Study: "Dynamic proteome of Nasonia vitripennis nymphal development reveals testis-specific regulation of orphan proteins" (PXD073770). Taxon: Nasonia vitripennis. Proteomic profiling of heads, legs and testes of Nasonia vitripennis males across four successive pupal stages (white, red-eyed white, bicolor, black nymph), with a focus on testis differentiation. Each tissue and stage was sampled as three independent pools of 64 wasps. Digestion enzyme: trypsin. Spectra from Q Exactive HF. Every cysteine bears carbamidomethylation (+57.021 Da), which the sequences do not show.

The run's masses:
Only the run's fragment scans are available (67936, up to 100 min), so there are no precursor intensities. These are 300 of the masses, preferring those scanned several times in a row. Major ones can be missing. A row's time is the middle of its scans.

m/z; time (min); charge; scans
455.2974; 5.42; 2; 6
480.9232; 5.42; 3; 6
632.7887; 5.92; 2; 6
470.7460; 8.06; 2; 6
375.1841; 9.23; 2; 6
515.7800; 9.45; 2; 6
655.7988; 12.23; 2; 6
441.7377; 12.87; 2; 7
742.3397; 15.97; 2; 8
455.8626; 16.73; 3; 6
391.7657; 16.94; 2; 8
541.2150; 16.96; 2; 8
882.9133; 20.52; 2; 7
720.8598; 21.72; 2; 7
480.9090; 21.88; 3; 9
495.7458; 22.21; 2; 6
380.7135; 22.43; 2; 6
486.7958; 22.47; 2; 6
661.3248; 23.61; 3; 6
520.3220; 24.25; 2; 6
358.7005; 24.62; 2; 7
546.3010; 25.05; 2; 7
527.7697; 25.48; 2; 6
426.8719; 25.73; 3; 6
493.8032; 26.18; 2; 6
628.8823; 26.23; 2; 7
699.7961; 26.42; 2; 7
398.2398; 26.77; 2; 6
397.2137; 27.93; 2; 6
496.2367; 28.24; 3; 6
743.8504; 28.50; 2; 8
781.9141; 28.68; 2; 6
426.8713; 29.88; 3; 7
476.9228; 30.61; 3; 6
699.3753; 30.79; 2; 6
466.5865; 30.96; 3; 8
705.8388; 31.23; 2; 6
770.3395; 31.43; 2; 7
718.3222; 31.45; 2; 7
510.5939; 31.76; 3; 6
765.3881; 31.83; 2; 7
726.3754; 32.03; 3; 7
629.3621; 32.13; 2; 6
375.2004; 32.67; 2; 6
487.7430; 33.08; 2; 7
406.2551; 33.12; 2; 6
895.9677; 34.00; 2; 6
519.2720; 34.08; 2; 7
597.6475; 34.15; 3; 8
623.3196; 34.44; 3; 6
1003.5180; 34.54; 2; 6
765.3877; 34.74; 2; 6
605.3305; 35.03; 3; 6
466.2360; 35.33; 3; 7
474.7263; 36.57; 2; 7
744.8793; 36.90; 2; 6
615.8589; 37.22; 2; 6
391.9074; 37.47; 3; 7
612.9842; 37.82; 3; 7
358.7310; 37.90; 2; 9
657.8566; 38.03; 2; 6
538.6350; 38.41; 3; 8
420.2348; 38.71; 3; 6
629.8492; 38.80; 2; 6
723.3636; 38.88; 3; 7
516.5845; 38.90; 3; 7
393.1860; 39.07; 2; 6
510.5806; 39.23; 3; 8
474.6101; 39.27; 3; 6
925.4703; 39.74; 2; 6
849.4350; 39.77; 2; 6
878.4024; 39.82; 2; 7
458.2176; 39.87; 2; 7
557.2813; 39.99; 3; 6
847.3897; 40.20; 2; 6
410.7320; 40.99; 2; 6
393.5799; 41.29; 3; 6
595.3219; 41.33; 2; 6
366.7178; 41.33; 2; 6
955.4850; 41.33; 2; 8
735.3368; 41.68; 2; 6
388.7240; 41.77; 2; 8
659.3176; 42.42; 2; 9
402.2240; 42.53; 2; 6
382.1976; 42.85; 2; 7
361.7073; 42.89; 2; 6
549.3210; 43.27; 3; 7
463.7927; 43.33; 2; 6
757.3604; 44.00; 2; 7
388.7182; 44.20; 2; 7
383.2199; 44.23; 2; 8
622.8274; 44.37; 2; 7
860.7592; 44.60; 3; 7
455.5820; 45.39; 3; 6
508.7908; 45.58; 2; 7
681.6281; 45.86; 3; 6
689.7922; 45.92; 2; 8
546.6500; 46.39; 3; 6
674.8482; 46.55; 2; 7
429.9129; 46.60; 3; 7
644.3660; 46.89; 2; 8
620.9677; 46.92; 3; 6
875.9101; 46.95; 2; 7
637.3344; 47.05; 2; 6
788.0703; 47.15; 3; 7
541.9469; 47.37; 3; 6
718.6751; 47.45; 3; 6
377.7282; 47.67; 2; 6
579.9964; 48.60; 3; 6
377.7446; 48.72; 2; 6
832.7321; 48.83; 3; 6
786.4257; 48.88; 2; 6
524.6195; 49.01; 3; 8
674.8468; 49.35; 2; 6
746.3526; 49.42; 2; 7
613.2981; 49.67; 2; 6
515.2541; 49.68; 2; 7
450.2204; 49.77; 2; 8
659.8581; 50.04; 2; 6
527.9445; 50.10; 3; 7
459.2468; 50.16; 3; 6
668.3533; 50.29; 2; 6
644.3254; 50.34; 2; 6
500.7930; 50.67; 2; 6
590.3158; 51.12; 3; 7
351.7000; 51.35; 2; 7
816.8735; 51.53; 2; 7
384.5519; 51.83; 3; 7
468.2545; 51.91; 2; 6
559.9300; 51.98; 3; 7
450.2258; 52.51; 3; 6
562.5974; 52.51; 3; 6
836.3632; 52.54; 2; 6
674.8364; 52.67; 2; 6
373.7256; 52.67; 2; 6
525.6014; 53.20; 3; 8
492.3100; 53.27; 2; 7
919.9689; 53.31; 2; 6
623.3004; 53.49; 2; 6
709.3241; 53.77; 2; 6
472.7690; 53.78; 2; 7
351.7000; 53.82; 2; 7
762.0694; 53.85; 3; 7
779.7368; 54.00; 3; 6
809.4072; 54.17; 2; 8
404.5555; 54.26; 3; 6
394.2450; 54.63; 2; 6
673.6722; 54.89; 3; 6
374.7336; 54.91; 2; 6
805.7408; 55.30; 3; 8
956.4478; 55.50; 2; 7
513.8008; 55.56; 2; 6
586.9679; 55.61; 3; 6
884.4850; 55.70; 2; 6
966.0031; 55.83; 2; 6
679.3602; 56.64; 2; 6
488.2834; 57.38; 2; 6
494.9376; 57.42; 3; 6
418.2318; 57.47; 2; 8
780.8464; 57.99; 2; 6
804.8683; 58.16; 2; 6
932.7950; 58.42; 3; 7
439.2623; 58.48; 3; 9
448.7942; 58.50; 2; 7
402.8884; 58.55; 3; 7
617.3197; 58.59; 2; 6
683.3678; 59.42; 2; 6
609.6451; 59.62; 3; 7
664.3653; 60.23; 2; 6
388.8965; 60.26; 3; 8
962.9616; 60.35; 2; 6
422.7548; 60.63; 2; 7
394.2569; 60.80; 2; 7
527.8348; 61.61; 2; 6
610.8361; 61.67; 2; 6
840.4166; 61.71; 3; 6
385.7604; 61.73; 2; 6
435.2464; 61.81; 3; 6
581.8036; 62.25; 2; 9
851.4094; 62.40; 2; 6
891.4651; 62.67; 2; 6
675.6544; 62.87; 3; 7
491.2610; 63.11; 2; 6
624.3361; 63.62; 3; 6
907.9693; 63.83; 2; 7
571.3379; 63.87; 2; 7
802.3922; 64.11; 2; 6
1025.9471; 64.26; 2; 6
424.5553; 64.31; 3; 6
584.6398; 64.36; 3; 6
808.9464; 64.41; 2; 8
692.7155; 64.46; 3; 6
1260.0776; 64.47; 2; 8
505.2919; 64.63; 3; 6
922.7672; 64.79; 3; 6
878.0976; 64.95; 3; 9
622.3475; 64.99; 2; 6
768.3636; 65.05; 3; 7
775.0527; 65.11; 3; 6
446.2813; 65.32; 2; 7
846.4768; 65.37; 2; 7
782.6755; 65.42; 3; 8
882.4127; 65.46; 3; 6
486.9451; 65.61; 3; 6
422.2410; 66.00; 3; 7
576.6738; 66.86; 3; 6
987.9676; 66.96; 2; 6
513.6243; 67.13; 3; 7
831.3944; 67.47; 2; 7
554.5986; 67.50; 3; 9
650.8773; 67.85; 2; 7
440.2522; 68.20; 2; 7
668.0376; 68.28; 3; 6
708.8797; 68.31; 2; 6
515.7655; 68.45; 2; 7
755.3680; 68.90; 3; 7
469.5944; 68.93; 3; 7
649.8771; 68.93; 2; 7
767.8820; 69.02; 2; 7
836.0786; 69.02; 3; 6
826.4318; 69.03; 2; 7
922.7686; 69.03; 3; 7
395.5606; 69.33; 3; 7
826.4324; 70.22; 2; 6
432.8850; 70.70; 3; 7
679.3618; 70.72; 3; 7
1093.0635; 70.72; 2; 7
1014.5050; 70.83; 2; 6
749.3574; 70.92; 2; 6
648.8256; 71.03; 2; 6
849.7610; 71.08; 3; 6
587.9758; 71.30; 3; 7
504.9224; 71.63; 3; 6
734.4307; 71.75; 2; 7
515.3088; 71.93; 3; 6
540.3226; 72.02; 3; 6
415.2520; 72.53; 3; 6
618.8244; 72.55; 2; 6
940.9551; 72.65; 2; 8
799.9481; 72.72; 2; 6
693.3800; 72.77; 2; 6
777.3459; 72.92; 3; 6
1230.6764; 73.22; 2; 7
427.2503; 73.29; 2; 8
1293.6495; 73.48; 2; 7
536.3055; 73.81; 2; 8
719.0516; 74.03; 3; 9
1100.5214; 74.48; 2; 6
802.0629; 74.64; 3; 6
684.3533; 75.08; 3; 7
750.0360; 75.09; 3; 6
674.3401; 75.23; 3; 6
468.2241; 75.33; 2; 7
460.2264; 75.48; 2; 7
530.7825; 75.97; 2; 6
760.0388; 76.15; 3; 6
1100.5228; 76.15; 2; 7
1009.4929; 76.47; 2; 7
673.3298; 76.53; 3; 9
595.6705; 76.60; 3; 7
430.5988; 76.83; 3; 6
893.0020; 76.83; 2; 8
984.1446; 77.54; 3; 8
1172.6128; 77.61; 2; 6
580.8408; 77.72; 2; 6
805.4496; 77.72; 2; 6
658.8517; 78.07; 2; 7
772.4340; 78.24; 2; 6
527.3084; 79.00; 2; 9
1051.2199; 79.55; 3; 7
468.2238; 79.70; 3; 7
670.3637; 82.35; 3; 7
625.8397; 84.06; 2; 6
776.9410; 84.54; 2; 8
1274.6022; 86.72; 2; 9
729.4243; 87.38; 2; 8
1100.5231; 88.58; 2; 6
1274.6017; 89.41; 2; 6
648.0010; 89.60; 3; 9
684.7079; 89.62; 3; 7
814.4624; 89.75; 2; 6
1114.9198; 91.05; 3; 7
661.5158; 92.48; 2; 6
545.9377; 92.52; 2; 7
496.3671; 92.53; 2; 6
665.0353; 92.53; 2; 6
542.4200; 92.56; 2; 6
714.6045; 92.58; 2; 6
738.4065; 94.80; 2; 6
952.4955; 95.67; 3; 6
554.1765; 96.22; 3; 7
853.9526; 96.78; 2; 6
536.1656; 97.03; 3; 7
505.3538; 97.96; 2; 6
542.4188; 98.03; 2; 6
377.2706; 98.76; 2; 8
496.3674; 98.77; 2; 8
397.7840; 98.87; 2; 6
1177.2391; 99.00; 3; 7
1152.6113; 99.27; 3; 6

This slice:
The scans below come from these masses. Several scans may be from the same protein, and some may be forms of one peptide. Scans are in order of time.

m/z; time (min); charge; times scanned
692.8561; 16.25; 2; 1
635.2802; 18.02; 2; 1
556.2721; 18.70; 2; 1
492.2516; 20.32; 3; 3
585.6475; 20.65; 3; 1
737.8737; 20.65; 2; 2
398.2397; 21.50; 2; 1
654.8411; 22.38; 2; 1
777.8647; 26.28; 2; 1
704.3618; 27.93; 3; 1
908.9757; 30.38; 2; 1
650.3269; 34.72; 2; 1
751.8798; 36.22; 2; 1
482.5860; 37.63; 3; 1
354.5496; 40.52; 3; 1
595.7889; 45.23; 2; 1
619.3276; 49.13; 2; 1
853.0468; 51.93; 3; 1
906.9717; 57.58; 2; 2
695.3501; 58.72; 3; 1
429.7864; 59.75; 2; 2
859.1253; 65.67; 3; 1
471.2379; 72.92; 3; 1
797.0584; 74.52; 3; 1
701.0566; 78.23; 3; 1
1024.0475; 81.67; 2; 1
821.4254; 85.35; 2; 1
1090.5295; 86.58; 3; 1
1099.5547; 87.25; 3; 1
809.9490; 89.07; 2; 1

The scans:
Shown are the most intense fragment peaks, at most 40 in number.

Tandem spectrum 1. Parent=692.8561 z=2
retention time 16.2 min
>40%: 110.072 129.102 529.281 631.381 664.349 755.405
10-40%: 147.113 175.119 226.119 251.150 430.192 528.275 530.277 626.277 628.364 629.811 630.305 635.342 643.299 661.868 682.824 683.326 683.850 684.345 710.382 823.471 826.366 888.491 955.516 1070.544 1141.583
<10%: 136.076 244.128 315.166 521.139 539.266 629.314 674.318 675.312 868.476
Matched peaks: y1 at 147.113, y6 at 755.405, y8 at 955.516, y9 at 1070.544, y10 at 1141.583, y11++ at 635.342, b2 at 244.128, b3 at 315.166, b4 at 430.192, b6 at 630.305, y1-H2O at 129.102, b2-H2O at 226.119, p-H2O++ at 683.850, p-NH3++ at 684.345
What it could be:
1) DKADSLPERPEK [very strong, 99%]
Source protein: Nesprin-1 (A0A7M7IQN9)

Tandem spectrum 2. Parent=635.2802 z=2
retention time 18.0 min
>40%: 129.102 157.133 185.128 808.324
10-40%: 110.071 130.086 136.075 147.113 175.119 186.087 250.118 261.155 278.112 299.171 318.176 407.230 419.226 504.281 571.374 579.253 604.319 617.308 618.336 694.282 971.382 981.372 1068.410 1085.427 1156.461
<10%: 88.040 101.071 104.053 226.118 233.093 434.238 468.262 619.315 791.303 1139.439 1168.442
Matched peaks: y1 at 147.113, y2 at 261.155, y3 at 318.176, y4 at 419.226, y5 at 579.253, y6 at 694.282, y7 at 808.324, y8 at 971.382, y9 at 1085.427, y10 at 1156.461, b2 at 185.128, b3 at 299.171, y1-H2O at 129.102, y1-NH3 at 130.086, y7-NH3 at 791.303, y9-NH3 at 1068.410, y10-NH3 at 1139.439, a2 at 157.133, AN internal at 186.087, NY-CO internal at 250.118, NY internal at 278.112, imm. D at 88.040, imm. Y at 136.075
What it could be:
1) LANYNDCTGNK [very strong, 99%]
Source protein: Nesprin-1 (A0A7M7IQN9)

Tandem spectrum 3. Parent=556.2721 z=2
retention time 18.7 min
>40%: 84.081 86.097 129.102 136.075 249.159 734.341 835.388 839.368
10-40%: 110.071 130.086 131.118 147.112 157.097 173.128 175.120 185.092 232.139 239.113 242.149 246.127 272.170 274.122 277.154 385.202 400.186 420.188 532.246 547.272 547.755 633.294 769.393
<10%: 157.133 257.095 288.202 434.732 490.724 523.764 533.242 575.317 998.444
Matched peaks: y1 at 175.120, y2 at 232.139, y5 at 532.246, y6 at 633.294, y7 at 734.341, y8 at 835.388, y9 at 998.444, b2 at 277.154, y9-H2O++ at 490.724, a2 at 249.159, p-NH3++ at 547.755, imm. L/I at 86.097, imm. Y at 136.075
What it could be:
1) LYTTTGNEGR [very strong, 99%]
Source protein: Nesprin-1 (A0A7M7IQN9)

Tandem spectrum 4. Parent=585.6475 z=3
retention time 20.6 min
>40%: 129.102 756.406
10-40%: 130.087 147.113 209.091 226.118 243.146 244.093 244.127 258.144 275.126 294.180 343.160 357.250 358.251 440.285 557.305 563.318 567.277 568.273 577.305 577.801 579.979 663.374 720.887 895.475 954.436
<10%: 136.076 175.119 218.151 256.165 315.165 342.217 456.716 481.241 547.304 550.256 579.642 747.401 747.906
Against scan 1, the neutral mass is about 370.22 Da heavier. The peaks in common include that scan's b2, b3 and y1.
Matched peaks: y1 at 147.113, y9++ at 563.318, y11++ at 663.374, y12++ at 720.887, y13++ at 756.406, y14+++ at 547.304, b2 at 244.127, b3 at 315.165, y1-H2O at 129.102, y1-NH3 at 130.087, y2-H2O at 258.144, y13-H2O++ at 747.401, b2-H2O at 226.118, p-H2O+++ at 579.642, p-H2O+++ 13C at 579.979, y13-H2O++ 13C at 747.906
What it could be:
1) DKADSLPERPEKIEK [strong, 90%]
Source protein: Nesprin-1 (A0A7M7IQN9)

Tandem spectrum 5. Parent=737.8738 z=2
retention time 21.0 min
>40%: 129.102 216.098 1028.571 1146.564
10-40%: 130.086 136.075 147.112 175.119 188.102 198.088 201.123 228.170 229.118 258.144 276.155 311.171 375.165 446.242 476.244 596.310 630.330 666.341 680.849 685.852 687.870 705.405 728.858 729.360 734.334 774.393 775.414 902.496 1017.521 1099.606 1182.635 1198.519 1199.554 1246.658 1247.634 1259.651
Matched peaks: y1 at 147.112, y2 at 276.155, y6 at 774.393, y7 at 902.496, y8 at 1017.521, y9 at 1146.564, y10 at 1259.651, y10++ at 630.330, y11++ at 680.849, b2 at 216.098, y1-H2O at 129.102, y1-NH3 at 130.086, y2-H2O at 258.144, b2-H2O at 198.088, b3-H2O at 311.171, a2 at 188.102, p-H2O++ at 728.858, p-NH3++ at 729.360
What it could be:
1) NTIEDKQEQLEK [very strong, 99%]
Source protein: Nesprin-1 (A0A7M7IQN9)
Looks chimeric with: VKM[Oxidation]APGVTVVNSQK (2+, m/z 737.41): b2 at 228.170, b4 at 446.242, y4 at 476.244, y10 at 1028.571, y11 at 1099.606

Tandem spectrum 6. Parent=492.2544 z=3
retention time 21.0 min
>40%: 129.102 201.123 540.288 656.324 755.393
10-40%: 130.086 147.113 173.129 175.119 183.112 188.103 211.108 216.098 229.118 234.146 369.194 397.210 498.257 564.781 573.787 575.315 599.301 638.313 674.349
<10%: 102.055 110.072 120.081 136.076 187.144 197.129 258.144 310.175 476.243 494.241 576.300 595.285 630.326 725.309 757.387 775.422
The same neutral mass as scan 5, in a different charge state and at about the same time. The peaks in common include scan 5's b2, y1 and y10++.
Matched peaks: y1 at 147.113, y9++ at 573.787, y10++ at 630.326, b2 at 216.098, y1-H2O at 129.102, y1-NH3 at 130.086, y2-H2O at 258.144, y6-NH3 at 757.387, y9-H2O++ at 564.781, a2 at 188.103, imm. E at 102.055
What it could be:
1) NTIEDKQEQLEK [strong, 90%]
Source protein: Nesprin-1 (A0A7M7IQN9)

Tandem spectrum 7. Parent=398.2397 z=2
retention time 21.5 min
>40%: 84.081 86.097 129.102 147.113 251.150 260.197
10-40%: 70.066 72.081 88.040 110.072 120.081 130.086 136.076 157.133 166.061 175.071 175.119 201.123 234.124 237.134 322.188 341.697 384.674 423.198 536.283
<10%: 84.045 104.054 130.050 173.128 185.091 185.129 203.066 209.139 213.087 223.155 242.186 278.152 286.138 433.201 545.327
Matched peaks: y1 at 147.113, y2 at 260.197, y5 at 545.327, y6++ at 341.697, b2 at 251.150, b3 at 322.188, b5 at 536.283, y1-H2O at 129.102, y1-NH3 at 130.086, y2-H2O at 242.186, a2 at 223.155, AVD internal at 286.138, HAVD internal at 423.198, imm. V at 72.081, imm. K-NH3 at 84.081, imm. L/I at 86.097, imm. D at 88.040, imm. H at 110.072
What it could be:
1) LHAVDLK [moderate, 80%]
Source protein: Nesprin-1 (A0A7M7IQN9), if the peptide is right

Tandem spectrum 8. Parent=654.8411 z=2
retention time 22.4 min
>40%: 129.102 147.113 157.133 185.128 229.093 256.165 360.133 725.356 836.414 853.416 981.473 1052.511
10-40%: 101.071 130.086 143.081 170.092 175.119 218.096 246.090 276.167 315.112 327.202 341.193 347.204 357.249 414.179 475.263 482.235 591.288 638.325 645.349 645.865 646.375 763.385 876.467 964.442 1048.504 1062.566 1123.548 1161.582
Matched peaks: y1 at 175.119, y2 at 276.167, y3 at 347.204, y4 at 475.263, y5 at 638.325, y6 at 725.356, y7 at 853.416, y8 at 981.473, y9 at 1052.511, y10 at 1123.548, b2 at 185.128, b3 at 256.165, b4 at 327.202, y8-NH3 at 964.442, y8-H2O++ at 482.235, a2 at 157.133, AA internal at 143.081, imm. Q at 101.071
What it could be:
1) LAAAQQSYQATR at M+1 [very strong, 99%]
Source protein: Nesprin-1 (A0A7M7IQN9)

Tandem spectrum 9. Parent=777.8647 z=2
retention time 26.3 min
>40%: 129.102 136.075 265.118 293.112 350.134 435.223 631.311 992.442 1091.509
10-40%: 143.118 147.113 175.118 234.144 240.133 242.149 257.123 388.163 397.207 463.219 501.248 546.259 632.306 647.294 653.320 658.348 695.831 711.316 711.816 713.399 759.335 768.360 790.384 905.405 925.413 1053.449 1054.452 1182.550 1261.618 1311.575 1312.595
Matched peaks: y1 at 147.113, y2 at 234.144, y3 at 397.207, y5 at 653.320, y6 at 790.384, y7 at 905.405, y8 at 992.442, y9 at 1091.509, y9++ at 546.259, y11 at 1261.618, y11++ at 631.311, y12++ at 695.831, b2 at 293.112, b3 at 350.134, b4 at 463.219, y1-H2O at 129.102, a2 at 265.118, a4 at 435.223, p-H2O++ at 768.360, QQ internal at 257.123, imm. Y at 136.075
What it could be:
1) YEGIVSDHQQYSK at M+1 [very strong, 99%]
Source protein: Nesprin-1 (A0A7M7IQN9)

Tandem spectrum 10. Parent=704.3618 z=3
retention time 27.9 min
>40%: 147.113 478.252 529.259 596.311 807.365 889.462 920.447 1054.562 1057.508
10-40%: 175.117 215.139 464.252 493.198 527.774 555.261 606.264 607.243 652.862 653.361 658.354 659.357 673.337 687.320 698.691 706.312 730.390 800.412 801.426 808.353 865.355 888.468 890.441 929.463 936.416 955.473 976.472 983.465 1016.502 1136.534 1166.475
Matched peaks: y1 at 147.113, y4 at 493.198, y5 at 607.243, y6 at 706.312, y7 at 807.365, y8 at 920.447, y9 at 1057.508, y9++ at 529.259, b8++ at 478.252, b9 at 1054.562, b10++ at 596.311, b11++ at 652.862, y17-NH3++ at 983.465, b14-NH3++ at 801.426, p-NH3+++ at 698.691, LT internal at 215.139, b11++ 13C at 653.361
What it could be:
1) KREEGQNLVHLTVNCGEK [strong, 90%]
Source protein: Nesprin-1 (A0A7M7IQN9)

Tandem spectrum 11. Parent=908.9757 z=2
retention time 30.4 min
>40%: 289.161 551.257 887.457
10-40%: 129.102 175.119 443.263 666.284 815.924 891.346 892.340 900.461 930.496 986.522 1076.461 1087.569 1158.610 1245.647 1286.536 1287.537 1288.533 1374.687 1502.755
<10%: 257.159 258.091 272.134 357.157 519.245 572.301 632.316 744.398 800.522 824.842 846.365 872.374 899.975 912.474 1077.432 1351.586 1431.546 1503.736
Matched peaks: y1 at 175.119, y8 at 887.457, y9 at 986.522, y10 at 1087.569, y11 at 1158.610, y12 at 1245.647, y13 at 1374.687, y14 at 1502.755, y15++ at 815.924, b4 at 443.263, b5 at 572.301, b9 at 930.496, b9-H2O at 912.474, p-H2O++ at 899.975, p-NH3++ at 900.461
What it could be:
1) SVKQESATVPSSLQEAR [very strong, 99%]
Source protein: Nesprin-1 (A0A7M7IQN9)

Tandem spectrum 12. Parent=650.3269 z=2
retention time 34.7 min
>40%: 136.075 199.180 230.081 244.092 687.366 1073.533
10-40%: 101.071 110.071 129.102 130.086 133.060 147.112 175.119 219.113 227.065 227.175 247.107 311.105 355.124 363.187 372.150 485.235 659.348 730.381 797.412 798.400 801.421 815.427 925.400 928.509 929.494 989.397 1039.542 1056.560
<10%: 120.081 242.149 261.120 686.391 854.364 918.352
Matched peaks: y1 at 147.112, y3 at 363.187, y6 at 687.366, y7 at 815.427, y8 at 928.509, y9 at 1056.560, b2 at 244.092, b3 at 372.150, b4 at 485.235, y1-H2O at 129.102, y1-NH3 at 130.086, y7-H2O at 797.412, y7-NH3 at 798.400, y9-NH3 at 1039.542, b2-NH3 at 227.065, b3-NH3 at 355.124, imm. Q at 101.071
What it could be:
1) DQQLQPNLSEK [strong, 90%]
Source protein: Nesprin-1 (A0A7M7IQN9)

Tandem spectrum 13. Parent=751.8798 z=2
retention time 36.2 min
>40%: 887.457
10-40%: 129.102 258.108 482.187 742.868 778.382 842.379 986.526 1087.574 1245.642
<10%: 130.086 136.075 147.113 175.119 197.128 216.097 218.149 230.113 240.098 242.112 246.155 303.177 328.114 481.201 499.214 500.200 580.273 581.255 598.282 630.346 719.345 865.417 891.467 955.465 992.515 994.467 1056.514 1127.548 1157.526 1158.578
Compared with scan 11, this peptide measures about 314.19 Da lighter. Shared peaks include that scan's y1, y8, y9, y10 and y12. Shifted by that mass: that scan's b5 to 258.108 (b2 here).
Matched peaks: y1 at 175.119, y2 at 246.155, y8 at 887.457, y9 at 986.526, y10 at 1087.574, y12 at 1245.642, b2 at 258.108, b2-H2O at 240.098, b3-NH3 at 328.114, b5-H2O at 499.214, b5-NH3 at 500.200, b6-H2O at 598.282, a2 at 230.113, p-H2O++ at 742.868, VP internal at 197.128
What it could be:
1) QESATVPSSLQEAR [strong, 90%]
Source protein: Nesprin-1 (A0A7M7IQN9)
Looks chimeric with: AGTGSATLSM[Oxidation]AYAGAR (2+, m/z 750.86): y3 at 303.177, y8 at 842.379, y9 at 955.465, y10 at 1056.514, y11 at 1127.548

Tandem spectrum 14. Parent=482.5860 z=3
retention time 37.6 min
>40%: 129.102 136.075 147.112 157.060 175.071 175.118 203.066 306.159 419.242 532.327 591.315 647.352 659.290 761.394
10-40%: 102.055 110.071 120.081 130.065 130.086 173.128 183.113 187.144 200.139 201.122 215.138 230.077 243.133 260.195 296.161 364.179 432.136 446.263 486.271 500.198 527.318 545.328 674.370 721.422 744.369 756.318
Matched peaks: y1 at 147.112, y2 at 260.195, y4 at 446.263, y5 at 545.328, y6 at 674.370, b5 at 659.290, y1-H2O at 129.102, y1-NH3 at 130.086, y5-H2O at 527.318, b2-NH3++ at 120.081, imm. E at 102.055
What it could be:
1) VRCENIEVDALK [very strong, 99%]
Source protein: Nesprin-1 (A0A7M7IQN9)

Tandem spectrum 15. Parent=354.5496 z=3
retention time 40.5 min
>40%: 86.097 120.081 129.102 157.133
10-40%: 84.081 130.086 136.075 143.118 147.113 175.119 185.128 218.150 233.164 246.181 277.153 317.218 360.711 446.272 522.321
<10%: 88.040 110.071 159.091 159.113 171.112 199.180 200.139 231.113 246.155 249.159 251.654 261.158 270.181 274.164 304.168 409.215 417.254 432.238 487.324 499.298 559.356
Matched peaks: y1 at 147.113, y2 at 218.150, y3 at 317.218, y3++ at 159.113, y5 at 487.324, y1-H2O at 129.102, y1-NH3 at 130.086, y2-H2O at 200.139, GIV internal at 270.181, imm. K-NH3 at 84.081, imm. L/I at 86.097, imm. D at 88.040, imm. F at 120.081
What it could be:
1) LKDFAGIVAK [strong, 90%]
Source protein: Nesprin-1 (A0A7M7IQN9)

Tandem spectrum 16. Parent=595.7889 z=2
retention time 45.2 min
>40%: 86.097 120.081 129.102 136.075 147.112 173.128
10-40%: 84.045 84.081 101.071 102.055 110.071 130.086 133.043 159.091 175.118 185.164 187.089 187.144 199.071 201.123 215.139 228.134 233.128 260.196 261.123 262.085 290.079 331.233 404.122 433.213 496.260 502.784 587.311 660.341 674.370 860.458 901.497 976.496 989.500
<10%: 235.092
Against scan 14, this peptide measures about 255.17 Da lighter. Recurring here: that scan's y1, y2 and y6. Moved by the same mass: scan 14's b5 to 404.122 (b3 here).
Matched peaks: y1 at 147.112, y2 at 260.196, y3 at 331.233, y6 at 674.370, y8 at 901.497, b2 at 290.079, b3 at 404.122, y1-H2O at 129.102, y1-NH3 at 130.086, a1 at 133.043, a2 at 262.085, imm. E-H2O at 84.045, imm. K-NH3 at 84.081, imm. L/I at 86.097, imm. E at 102.055
What it could be:
1) CENIEVDALK [very strong, 99%]
Source protein: Nesprin-1 (A0A7M7IQN9)

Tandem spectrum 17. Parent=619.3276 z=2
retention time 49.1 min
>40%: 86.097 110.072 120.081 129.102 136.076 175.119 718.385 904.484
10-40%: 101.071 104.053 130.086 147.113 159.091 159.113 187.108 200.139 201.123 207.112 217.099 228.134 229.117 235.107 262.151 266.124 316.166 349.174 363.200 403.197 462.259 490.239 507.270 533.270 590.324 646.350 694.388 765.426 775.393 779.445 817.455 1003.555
Matched peaks: y1 at 175.119, y2 at 262.151, y3 at 363.200, y5 at 590.324, y6 at 718.385, y7 at 817.455, y8 at 904.484, y9 at 1003.555, b2 at 235.107, b2-H2O at 217.099, b3-H2O at 316.166, b4-H2O at 403.197, a2 at 207.112, SV-CO internal at 159.113, SV internal at 187.108, VQ-CO internal at 200.139, VT internal at 201.123, VQ internal at 228.134, imm. Q at 101.071, imm. F at 120.081
What it could be:
1) FSVSVQQVTSR [very strong, 99%]
Source protein: Nesprin-1 (A0A7M7IQN9)

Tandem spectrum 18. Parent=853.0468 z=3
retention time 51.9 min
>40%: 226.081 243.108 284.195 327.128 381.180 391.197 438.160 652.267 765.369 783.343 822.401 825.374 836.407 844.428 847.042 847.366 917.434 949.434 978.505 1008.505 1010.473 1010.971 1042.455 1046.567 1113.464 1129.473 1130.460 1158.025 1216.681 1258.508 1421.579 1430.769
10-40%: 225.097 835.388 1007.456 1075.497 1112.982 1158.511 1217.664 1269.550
Matched peaks: y5 at 652.267, y6 at 765.369, y8 at 1007.456, y10 at 1269.550, b9 at 1158.511, y18-NH3++ at 1112.982, p-NH3+++ at 847.042
What it could be:
1) WQQYVTSHQEFDNQLSECTR at M+1 [moderate, 70%]
Source protein: Nesprin-1 (A0A7M7IQN9), if the peptide is right

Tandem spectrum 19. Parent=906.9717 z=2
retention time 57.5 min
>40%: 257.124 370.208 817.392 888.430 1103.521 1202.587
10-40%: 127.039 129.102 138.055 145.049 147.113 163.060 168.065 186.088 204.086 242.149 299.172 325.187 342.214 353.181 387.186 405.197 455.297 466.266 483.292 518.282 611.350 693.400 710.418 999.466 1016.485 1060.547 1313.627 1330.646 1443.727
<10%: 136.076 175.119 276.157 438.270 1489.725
Matched peaks: y1 at 147.113, y2 at 276.157, y3 at 405.197, y4 at 518.282, y7 at 817.392, y8 at 888.430, y9 at 1016.485, y10 at 1103.521, y11 at 1202.587, y12 at 1330.646, y13 at 1443.727, b2 at 186.088, b3 at 257.124, b4 at 370.208, b5 at 483.292, b6 at 611.350, b7 at 710.418, y1-H2O at 129.102, y3-H2O at 387.186, y9-NH3 at 999.466, y12-NH3 at 1313.627, b4-NH3 at 353.181, b5-NH3 at 466.266, a4 at 342.214, a5 at 455.297, IQ internal at 242.149, NAL internal at 299.172
What it could be:
1) ANALIQVSQAPSDIEEK [very strong, 99%]
Source protein: Nesprin-1 (A0A7M7IQN9)

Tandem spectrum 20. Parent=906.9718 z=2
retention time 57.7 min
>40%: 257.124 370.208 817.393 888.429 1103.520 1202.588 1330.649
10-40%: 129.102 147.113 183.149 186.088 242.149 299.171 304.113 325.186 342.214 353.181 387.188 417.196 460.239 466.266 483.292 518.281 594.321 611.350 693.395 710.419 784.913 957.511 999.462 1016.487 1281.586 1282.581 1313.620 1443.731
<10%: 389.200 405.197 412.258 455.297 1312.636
The same precursor as scan 19 and at about the same time. Shared peaks include that scan's y4, y7, y8, y9, y10, y11, y12 and y13.
Matched peaks: y1 at 147.113, y3 at 405.197, y4 at 518.281, y7 at 817.393, y8 at 888.429, y9 at 1016.487, y10 at 1103.520, y11 at 1202.588, y12 at 1330.649, y13 at 1443.731, b2 at 186.088, b3 at 257.124, b4 at 370.208, b5 at 483.292, b6 at 611.350, b7 at 710.419, y1-H2O at 129.102, y3-H2O at 387.188, y9-NH3 at 999.462, y12-H2O at 1312.636, y12-NH3 at 1313.620, b4-NH3 at 353.181, b5-NH3 at 466.266, b6-NH3 at 594.321, b7-NH3 at 693.395, a4 at 342.214, a5 at 455.297, IQ internal at 242.149, NAL internal at 299.171, NALI internal at 412.258
What it could be:
1) ANALIQVSQAPSDIEEK [very strong, 98%]
Source protein: Nesprin-1 (A0A7M7IQN9)

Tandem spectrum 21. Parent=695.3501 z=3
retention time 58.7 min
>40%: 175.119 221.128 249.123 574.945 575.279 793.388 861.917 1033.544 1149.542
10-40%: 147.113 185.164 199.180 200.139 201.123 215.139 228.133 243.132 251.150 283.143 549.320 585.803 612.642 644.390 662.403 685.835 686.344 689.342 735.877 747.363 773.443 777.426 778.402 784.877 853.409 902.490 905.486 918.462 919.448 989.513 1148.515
Matched peaks: y1 at 175.119, y4 at 549.320, y5 at 662.403, y6 at 777.426, y7 at 905.486, y8 at 1033.544, y9++ at 585.803, y12++ at 735.877, y13++ at 793.388, y14++ at 861.917, y14+++ at 574.945, y15++ at 918.462, y15+++ at 612.642, b2 at 249.123, y13-NH3++ at 784.877, y14-NH3++ at 853.409, a2 at 221.128, p-H2O+++ at 689.342, NL-CO internal at 200.139, NL internal at 228.133, LH internal at 251.150, y14+++ 13C at 575.279
What it could be:
1) TFLHDAQTHQQDLFNLR [very strong, 99%]
Source protein: Nesprin-1 (A0A7M7IQN9)

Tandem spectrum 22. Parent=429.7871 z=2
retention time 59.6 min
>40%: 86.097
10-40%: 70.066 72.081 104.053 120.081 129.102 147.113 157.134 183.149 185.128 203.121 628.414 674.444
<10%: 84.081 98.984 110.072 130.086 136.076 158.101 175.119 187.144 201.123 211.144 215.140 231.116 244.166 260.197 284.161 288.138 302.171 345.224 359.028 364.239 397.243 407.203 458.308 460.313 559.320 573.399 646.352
Matched peaks: y1 at 147.113, y2 at 260.197, y4 at 460.313, y5 at 573.399, y6 at 674.444, b2 at 185.128, y1-H2O at 129.102, y1-NH3 at 130.086, y7-H2O++ at 364.239, a2 at 157.134, TL-CO internal at 187.144, LS internal at 201.123, TL internal at 215.140, TLS-H2O internal at 284.161, TLS internal at 302.171, imm. K-NH3 at 84.081, imm. L/I at 86.097
What it could be:
1) LATLSILK [very strong, 99%]
Source protein: Nesprin-1 (A0A7M7IQN9)
Looks chimeric with: MVGLIIGR (2+, m/z 429.76): y1 at 175.119, b2 at 231.116, b3 at 288.138, y3 at 345.224, y4 at 458.308, y6 at 628.414

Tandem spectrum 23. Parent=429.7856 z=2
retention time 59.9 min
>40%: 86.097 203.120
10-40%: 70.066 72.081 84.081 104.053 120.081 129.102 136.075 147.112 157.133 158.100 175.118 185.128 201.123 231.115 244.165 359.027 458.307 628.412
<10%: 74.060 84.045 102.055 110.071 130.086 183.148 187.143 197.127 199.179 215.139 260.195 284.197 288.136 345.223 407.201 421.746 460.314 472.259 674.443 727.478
Same precursor as scan 22 and at about the same time. Recurring here: scan 22's b2, y1, y2, y4 and y6.
Matched peaks: y1 at 147.112, y2 at 260.195, y4 at 460.314, y6 at 674.443, b2 at 185.128, y1-H2O at 129.102, y1-NH3 at 130.086, a2 at 157.133, imm. T at 74.060, imm. K-NH3 at 84.081, imm. L/I at 86.097
What it could be:
1) LATLSILK [very strong, 98%]
Source protein: Nesprin-1 (A0A7M7IQN9)
Looks chimeric with: MVGLIIGR (2+, m/z 429.76): y1 at 175.118, b2 at 231.115, b3 at 288.136, y3 at 345.223, y4 at 458.307, y6 at 628.412, y7 at 727.478

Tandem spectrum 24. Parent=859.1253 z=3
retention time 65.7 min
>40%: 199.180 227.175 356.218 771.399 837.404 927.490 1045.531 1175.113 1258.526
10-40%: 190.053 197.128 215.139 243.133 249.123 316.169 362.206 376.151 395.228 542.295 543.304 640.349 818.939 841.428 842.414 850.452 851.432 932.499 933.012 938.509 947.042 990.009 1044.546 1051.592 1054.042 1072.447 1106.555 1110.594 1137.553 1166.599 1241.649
Matched peaks: y6 at 640.349, y9 at 938.509, y10 at 1051.592, y16++ at 818.939, y18++ at 932.499, y19++ at 990.009, y20++ at 1054.042, y21++ at 1110.594, y22++ at 1175.113, b2 at 227.175, b3 at 356.218, y20-NH3++ at 1045.531, y22-NH3++ at 1166.599, a2 at 199.180, LE-CO internal at 215.139, LE internal at 243.133
What it could be:
1) ILEIQDNLGEGDVKLNALGEHVAK [strong, 90%]
Source protein: Nesprin-1 (A0A7M7IQN9)

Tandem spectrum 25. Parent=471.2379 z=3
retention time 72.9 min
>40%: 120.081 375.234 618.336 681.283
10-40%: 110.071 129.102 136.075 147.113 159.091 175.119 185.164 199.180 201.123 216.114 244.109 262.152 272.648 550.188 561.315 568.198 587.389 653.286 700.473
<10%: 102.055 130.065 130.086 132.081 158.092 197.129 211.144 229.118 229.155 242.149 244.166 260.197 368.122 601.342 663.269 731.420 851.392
Matched peaks: y1 at 175.119, y2 at 262.152, y3 at 375.234, y4 at 561.315, y5 at 618.336, y6 at 731.420, b5 at 568.198, b6 at 681.283, b8 at 851.392, y1-NH3 at 158.092, y4-NH3++ at 272.648, b5-H2O at 550.188, b6-H2O at 663.269, a1 at 102.055, a6 at 653.286, LS internal at 201.123, GW-CO internal at 216.114, DL internal at 229.118, GW internal at 244.109, HDD internal at 368.122, imm. H at 110.071, imm. W at 159.091
What it could be:
1) EAHDDLIGWLSR [very strong, 99%]
Source protein: Nesprin-1 (A0A7M7IQN9)

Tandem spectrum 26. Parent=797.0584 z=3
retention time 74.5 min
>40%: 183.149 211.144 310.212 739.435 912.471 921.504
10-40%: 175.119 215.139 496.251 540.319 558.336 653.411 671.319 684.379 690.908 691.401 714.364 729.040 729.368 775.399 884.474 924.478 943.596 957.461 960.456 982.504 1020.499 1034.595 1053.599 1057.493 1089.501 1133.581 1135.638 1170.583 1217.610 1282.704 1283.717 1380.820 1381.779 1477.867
Matched peaks: y1 at 175.119, y7 at 960.456, y8 at 1089.501, y9 at 1217.610, y18+++ at 729.040, b10 at 1057.493, b11 at 1170.583, b13++ at 714.364, y18+++ 13C at 729.368
What it could be:
1) SDGREEIAAQLKEIQNDWER at M+2 [strong, 90%]
Source protein: Nesprin-1 (A0A7M7IQN9)

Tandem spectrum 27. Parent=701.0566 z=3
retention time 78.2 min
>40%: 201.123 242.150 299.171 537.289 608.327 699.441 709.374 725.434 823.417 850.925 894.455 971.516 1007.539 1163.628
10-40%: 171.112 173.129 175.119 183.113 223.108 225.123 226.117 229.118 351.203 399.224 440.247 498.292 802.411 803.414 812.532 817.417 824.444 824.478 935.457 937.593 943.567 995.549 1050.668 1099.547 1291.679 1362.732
Matched peaks: y1 at 175.119, y5 at 537.289, y6 at 608.327, y7 at 709.374, y8 at 823.417, y9 at 894.455, y10 at 1007.539, y12 at 1163.628, y13 at 1291.679, y14 at 1362.732, b2 at 242.150, b3 at 299.171, b10 at 995.549, b2-NH3 at 225.123, GI internal at 171.112, VE-CO internal at 201.123, PAG internal at 226.117, VE internal at 229.118, GIVE internal at 399.224
What it could be:
1) IQGIVEVAQGVLANTAPAGHR [very strong, 99%]
Source protein: Nesprin-1 (A0A7M7IQN9)

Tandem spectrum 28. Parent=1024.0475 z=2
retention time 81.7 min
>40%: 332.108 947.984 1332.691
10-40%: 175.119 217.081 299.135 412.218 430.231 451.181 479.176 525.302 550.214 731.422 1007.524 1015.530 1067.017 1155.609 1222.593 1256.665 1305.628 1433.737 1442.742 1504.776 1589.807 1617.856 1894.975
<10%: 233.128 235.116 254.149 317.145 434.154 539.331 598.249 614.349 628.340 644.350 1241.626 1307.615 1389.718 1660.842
Matched peaks: y1 at 175.119, y5 at 644.350, y8 at 1007.524, y11 at 1332.691, y12 at 1433.737, y13 at 1504.776, y14 at 1617.856, b4 at 317.145, b5 at 430.231, b7 at 614.349, b4-H2O at 299.135, b5-H2O at 412.218, b6-H2O at 525.302, p-NH3++ at 1015.530, DT internal at 217.081
What it could be:
1) SASALLATPLDTYVNNQLR [strong, 90%]
Source protein: Nesprin-1 (A0A7M7IQN9)

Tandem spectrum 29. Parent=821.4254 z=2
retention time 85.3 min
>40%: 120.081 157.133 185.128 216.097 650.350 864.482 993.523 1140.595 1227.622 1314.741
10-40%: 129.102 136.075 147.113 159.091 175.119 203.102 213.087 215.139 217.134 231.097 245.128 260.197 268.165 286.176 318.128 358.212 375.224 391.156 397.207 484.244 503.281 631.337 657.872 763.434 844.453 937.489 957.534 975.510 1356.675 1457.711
Matched peaks: y1 at 147.113, y2 at 260.197, y3 at 375.224, y4 at 503.281, y5 at 650.350, y6 at 763.434, y7 at 864.482, y8 at 993.523, y9 at 1140.595, y10 at 1227.622, y11 at 1356.675, y12 at 1457.711, b2 at 185.128, b3 at 286.176, y1-H2O at 129.102, y8-H2O at 975.510, b3-H2O at 268.165, b4-H2O at 397.207, b5-H2O at 484.244, a2 at 157.133, TE-CO internal at 203.102, TE-H2O internal at 213.087, LT internal at 215.139, TE internal at 231.097, TES internal at 318.128, imm. F at 120.081
What it could be:
1) ALTESFETLFQDIK [very strong, 99%]
Source protein: Nesprin-1 (A0A7M7IQN9)
Looks chimeric with: TNIPFLLNVLENQK (2+, m/z 821.96): b2 at 216.097, y5 at 631.337, y7 at 844.453, y8 at 957.534, y11 at 1314.741

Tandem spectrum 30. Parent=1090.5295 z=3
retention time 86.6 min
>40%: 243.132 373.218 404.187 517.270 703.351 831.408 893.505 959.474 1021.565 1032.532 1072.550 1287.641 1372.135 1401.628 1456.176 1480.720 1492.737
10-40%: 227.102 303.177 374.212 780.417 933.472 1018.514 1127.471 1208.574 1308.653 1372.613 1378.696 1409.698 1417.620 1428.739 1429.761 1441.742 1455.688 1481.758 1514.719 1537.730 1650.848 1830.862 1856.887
Matched peaks: y3 at 404.187, y4 at 517.270, y5 at 703.351, y6 at 831.408, y7 at 959.474, y8 at 1072.550, y10 at 1287.641, y12 at 1537.730, b7 at 780.417, b8 at 893.505, b9 at 1021.565, b25-H2O++ at 1480.720
What it could be:
1) VHLETSLLQWADYSSSYSQLQQWINDR at M+2 [strong, 90%]
Source protein: Nesprin-1 (A0A7M7IQN9)

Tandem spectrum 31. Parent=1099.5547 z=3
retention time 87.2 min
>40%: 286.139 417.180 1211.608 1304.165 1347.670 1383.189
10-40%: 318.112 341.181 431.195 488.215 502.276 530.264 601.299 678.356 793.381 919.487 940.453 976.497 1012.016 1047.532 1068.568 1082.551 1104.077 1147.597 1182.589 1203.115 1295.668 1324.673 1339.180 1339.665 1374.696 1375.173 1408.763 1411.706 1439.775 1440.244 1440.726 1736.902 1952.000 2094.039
Matched peaks: y5 at 678.356, y6 at 793.381, y7 at 940.453, y9 at 1182.589, y10 at 1295.668, y11 at 1408.763, y14 at 1736.902, y16 at 1952.000, y16++ at 976.497, y17++ at 1012.016, y18 at 2094.039, y18++ at 1047.532, y19++ at 1104.077, y20++ at 1147.597, y21++ at 1211.608, y23++ at 1304.165, y24++ at 1347.670, y25++ at 1383.189, b3 at 286.139, b4 at 417.180, b5 at 530.264, b6 at 601.299, y21-NH3++ at 1203.115, y24-NH3++ at 1339.180, y25-NH3++ at 1374.696, GEM internal at 318.112, GEMI internal at 431.195
What it could be:
1) VGEMIASGQQSIAASQAQEILNKFDNLFER at M+2 [very strong, 99%]
Source protein: Nesprin-1 (A0A7M7IQN9)

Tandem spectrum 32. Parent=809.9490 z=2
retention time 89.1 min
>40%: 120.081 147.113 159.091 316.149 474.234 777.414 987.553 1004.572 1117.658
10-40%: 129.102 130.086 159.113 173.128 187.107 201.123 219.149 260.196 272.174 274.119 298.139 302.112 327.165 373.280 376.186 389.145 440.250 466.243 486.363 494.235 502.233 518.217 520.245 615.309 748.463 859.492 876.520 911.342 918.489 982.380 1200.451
Matched peaks: y1 at 147.113, y2 at 260.196, y3 at 373.280, y4 at 486.363, y6 at 748.463, y7 at 876.520, y8 at 1004.572, y9 at 1117.658, b2 at 201.123, b3 at 316.149, b4 at 502.233, b5 at 615.309, y1-H2O at 129.102, y1-NH3 at 130.086, y7-NH3 at 859.492, y8-NH3 at 987.553, b3-H2O at 298.139, a2 at 173.128, a4 at 474.234, DW-CO internal at 274.119, DW internal at 302.112, FDI internal at 376.186, SDW internal at 389.145, imm. F at 120.081, imm. W at 159.091
What it could be:
1) LSDWLQQFDILIK [very strong, 99%]
Source protein: Nesprin-1 (A0A7M7IQN9)

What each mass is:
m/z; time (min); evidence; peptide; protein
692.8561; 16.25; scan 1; DKADSLPERPEK; Nesprin-1 (A0A7M7IQN9)
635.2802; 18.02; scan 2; LANYNDCTGNK; Nesprin-1 (A0A7M7IQN9)
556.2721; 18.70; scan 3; LYTTTGNEGR; Nesprin-1 (A0A7M7IQN9)
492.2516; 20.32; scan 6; NTIEDKQEQLEK; Nesprin-1 (A0A7M7IQN9)
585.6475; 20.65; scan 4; DKADSLPERPEKIEK; Nesprin-1 (A0A7M7IQN9)
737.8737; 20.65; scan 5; NTIEDKQEQLEK; Nesprin-1 (A0A7M7IQN9)
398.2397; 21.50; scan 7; LHAVDLK (uncertain); Nesprin-1 (A0A7M7IQN9), if the peptide is right
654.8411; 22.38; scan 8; LAAAQQSYQATR at M+1; Nesprin-1 (A0A7M7IQN9)
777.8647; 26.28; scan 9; YEGIVSDHQQYSK at M+1; Nesprin-1 (A0A7M7IQN9)
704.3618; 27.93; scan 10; KREEGQNLVHLTVNCGEK; Nesprin-1 (A0A7M7IQN9)
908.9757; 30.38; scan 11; SVKQESATVPSSLQEAR; Nesprin-1 (A0A7M7IQN9)
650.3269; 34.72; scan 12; DQQLQPNLSEK; Nesprin-1 (A0A7M7IQN9)
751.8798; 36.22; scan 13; QESATVPSSLQEAR; Nesprin-1 (A0A7M7IQN9)
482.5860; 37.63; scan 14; VRCENIEVDALK; Nesprin-1 (A0A7M7IQN9)
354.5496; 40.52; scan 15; LKDFAGIVAK; Nesprin-1 (A0A7M7IQN9)
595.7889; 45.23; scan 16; CENIEVDALK; Nesprin-1 (A0A7M7IQN9)
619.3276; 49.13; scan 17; FSVSVQQVTSR; Nesprin-1 (A0A7M7IQN9)
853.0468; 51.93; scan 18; WQQYVTSHQEFDNQLSECTR at M+1 (uncertain); Nesprin-1 (A0A7M7IQN9), if the peptide is right
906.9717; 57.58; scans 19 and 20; ANALIQVSQAPSDIEEK; Nesprin-1 (A0A7M7IQN9)
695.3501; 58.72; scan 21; TFLHDAQTHQQDLFNLR; Nesprin-1 (A0A7M7IQN9)
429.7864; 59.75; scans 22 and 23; LATLSILK; Nesprin-1 (A0A7M7IQN9)
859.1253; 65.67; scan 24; ILEIQDNLGEGDVKLNALGEHVAK; Nesprin-1 (A0A7M7IQN9)
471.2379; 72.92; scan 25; EAHDDLIGWLSR; Nesprin-1 (A0A7M7IQN9)
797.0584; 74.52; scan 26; SDGREEIAAQLKEIQNDWER at M+2; Nesprin-1 (A0A7M7IQN9)
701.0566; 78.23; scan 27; IQGIVEVAQGVLANTAPAGHR; Nesprin-1 (A0A7M7IQN9)
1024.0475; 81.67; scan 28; SASALLATPLDTYVNNQLR; Nesprin-1 (A0A7M7IQN9)
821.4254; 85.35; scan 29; ALTESFETLFQDIK; Nesprin-1 (A0A7M7IQN9)
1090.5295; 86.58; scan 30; VHLETSLLQWADYSSSYSQLQQWINDR at M+2; Nesprin-1 (A0A7M7IQN9)
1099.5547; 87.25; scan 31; VGEMIASGQQSIAASQAQEILNKFDNLFER at M+2; Nesprin-1 (A0A7M7IQN9)
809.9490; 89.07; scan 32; LSDWLQQFDILIK; Nesprin-1 (A0A7M7IQN9)

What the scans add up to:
- Scans 1, 2, 3, 4, 5, 6, 8, 9, 10, 11, 12, 13, 14, 15, 16, 17, 19, 20, 21, 22, 23, 24, 25, 26, 27, 28, 29, 30, 31 and 32: 27 peptides of Nesprin-1 (A0A7M7IQN9). These scans cover residues 3519-3526, 3539-3548, 3613-3623, 3823-3839, 3866-3882, 3932-3942, 3952-3975, 4048-4059, 4118-4128, 4164-4175, 4216-4225, 4303-4334, 4357-4369, 4631-4651, 4733-4744, 4747-4776, 4796-4807, 4875-4888, 4911-4923, 4963-4981, 5057-5074, 5081-5100 and 5110-5136 of its 15739 residues. Scans 7 and 18 may belong here too.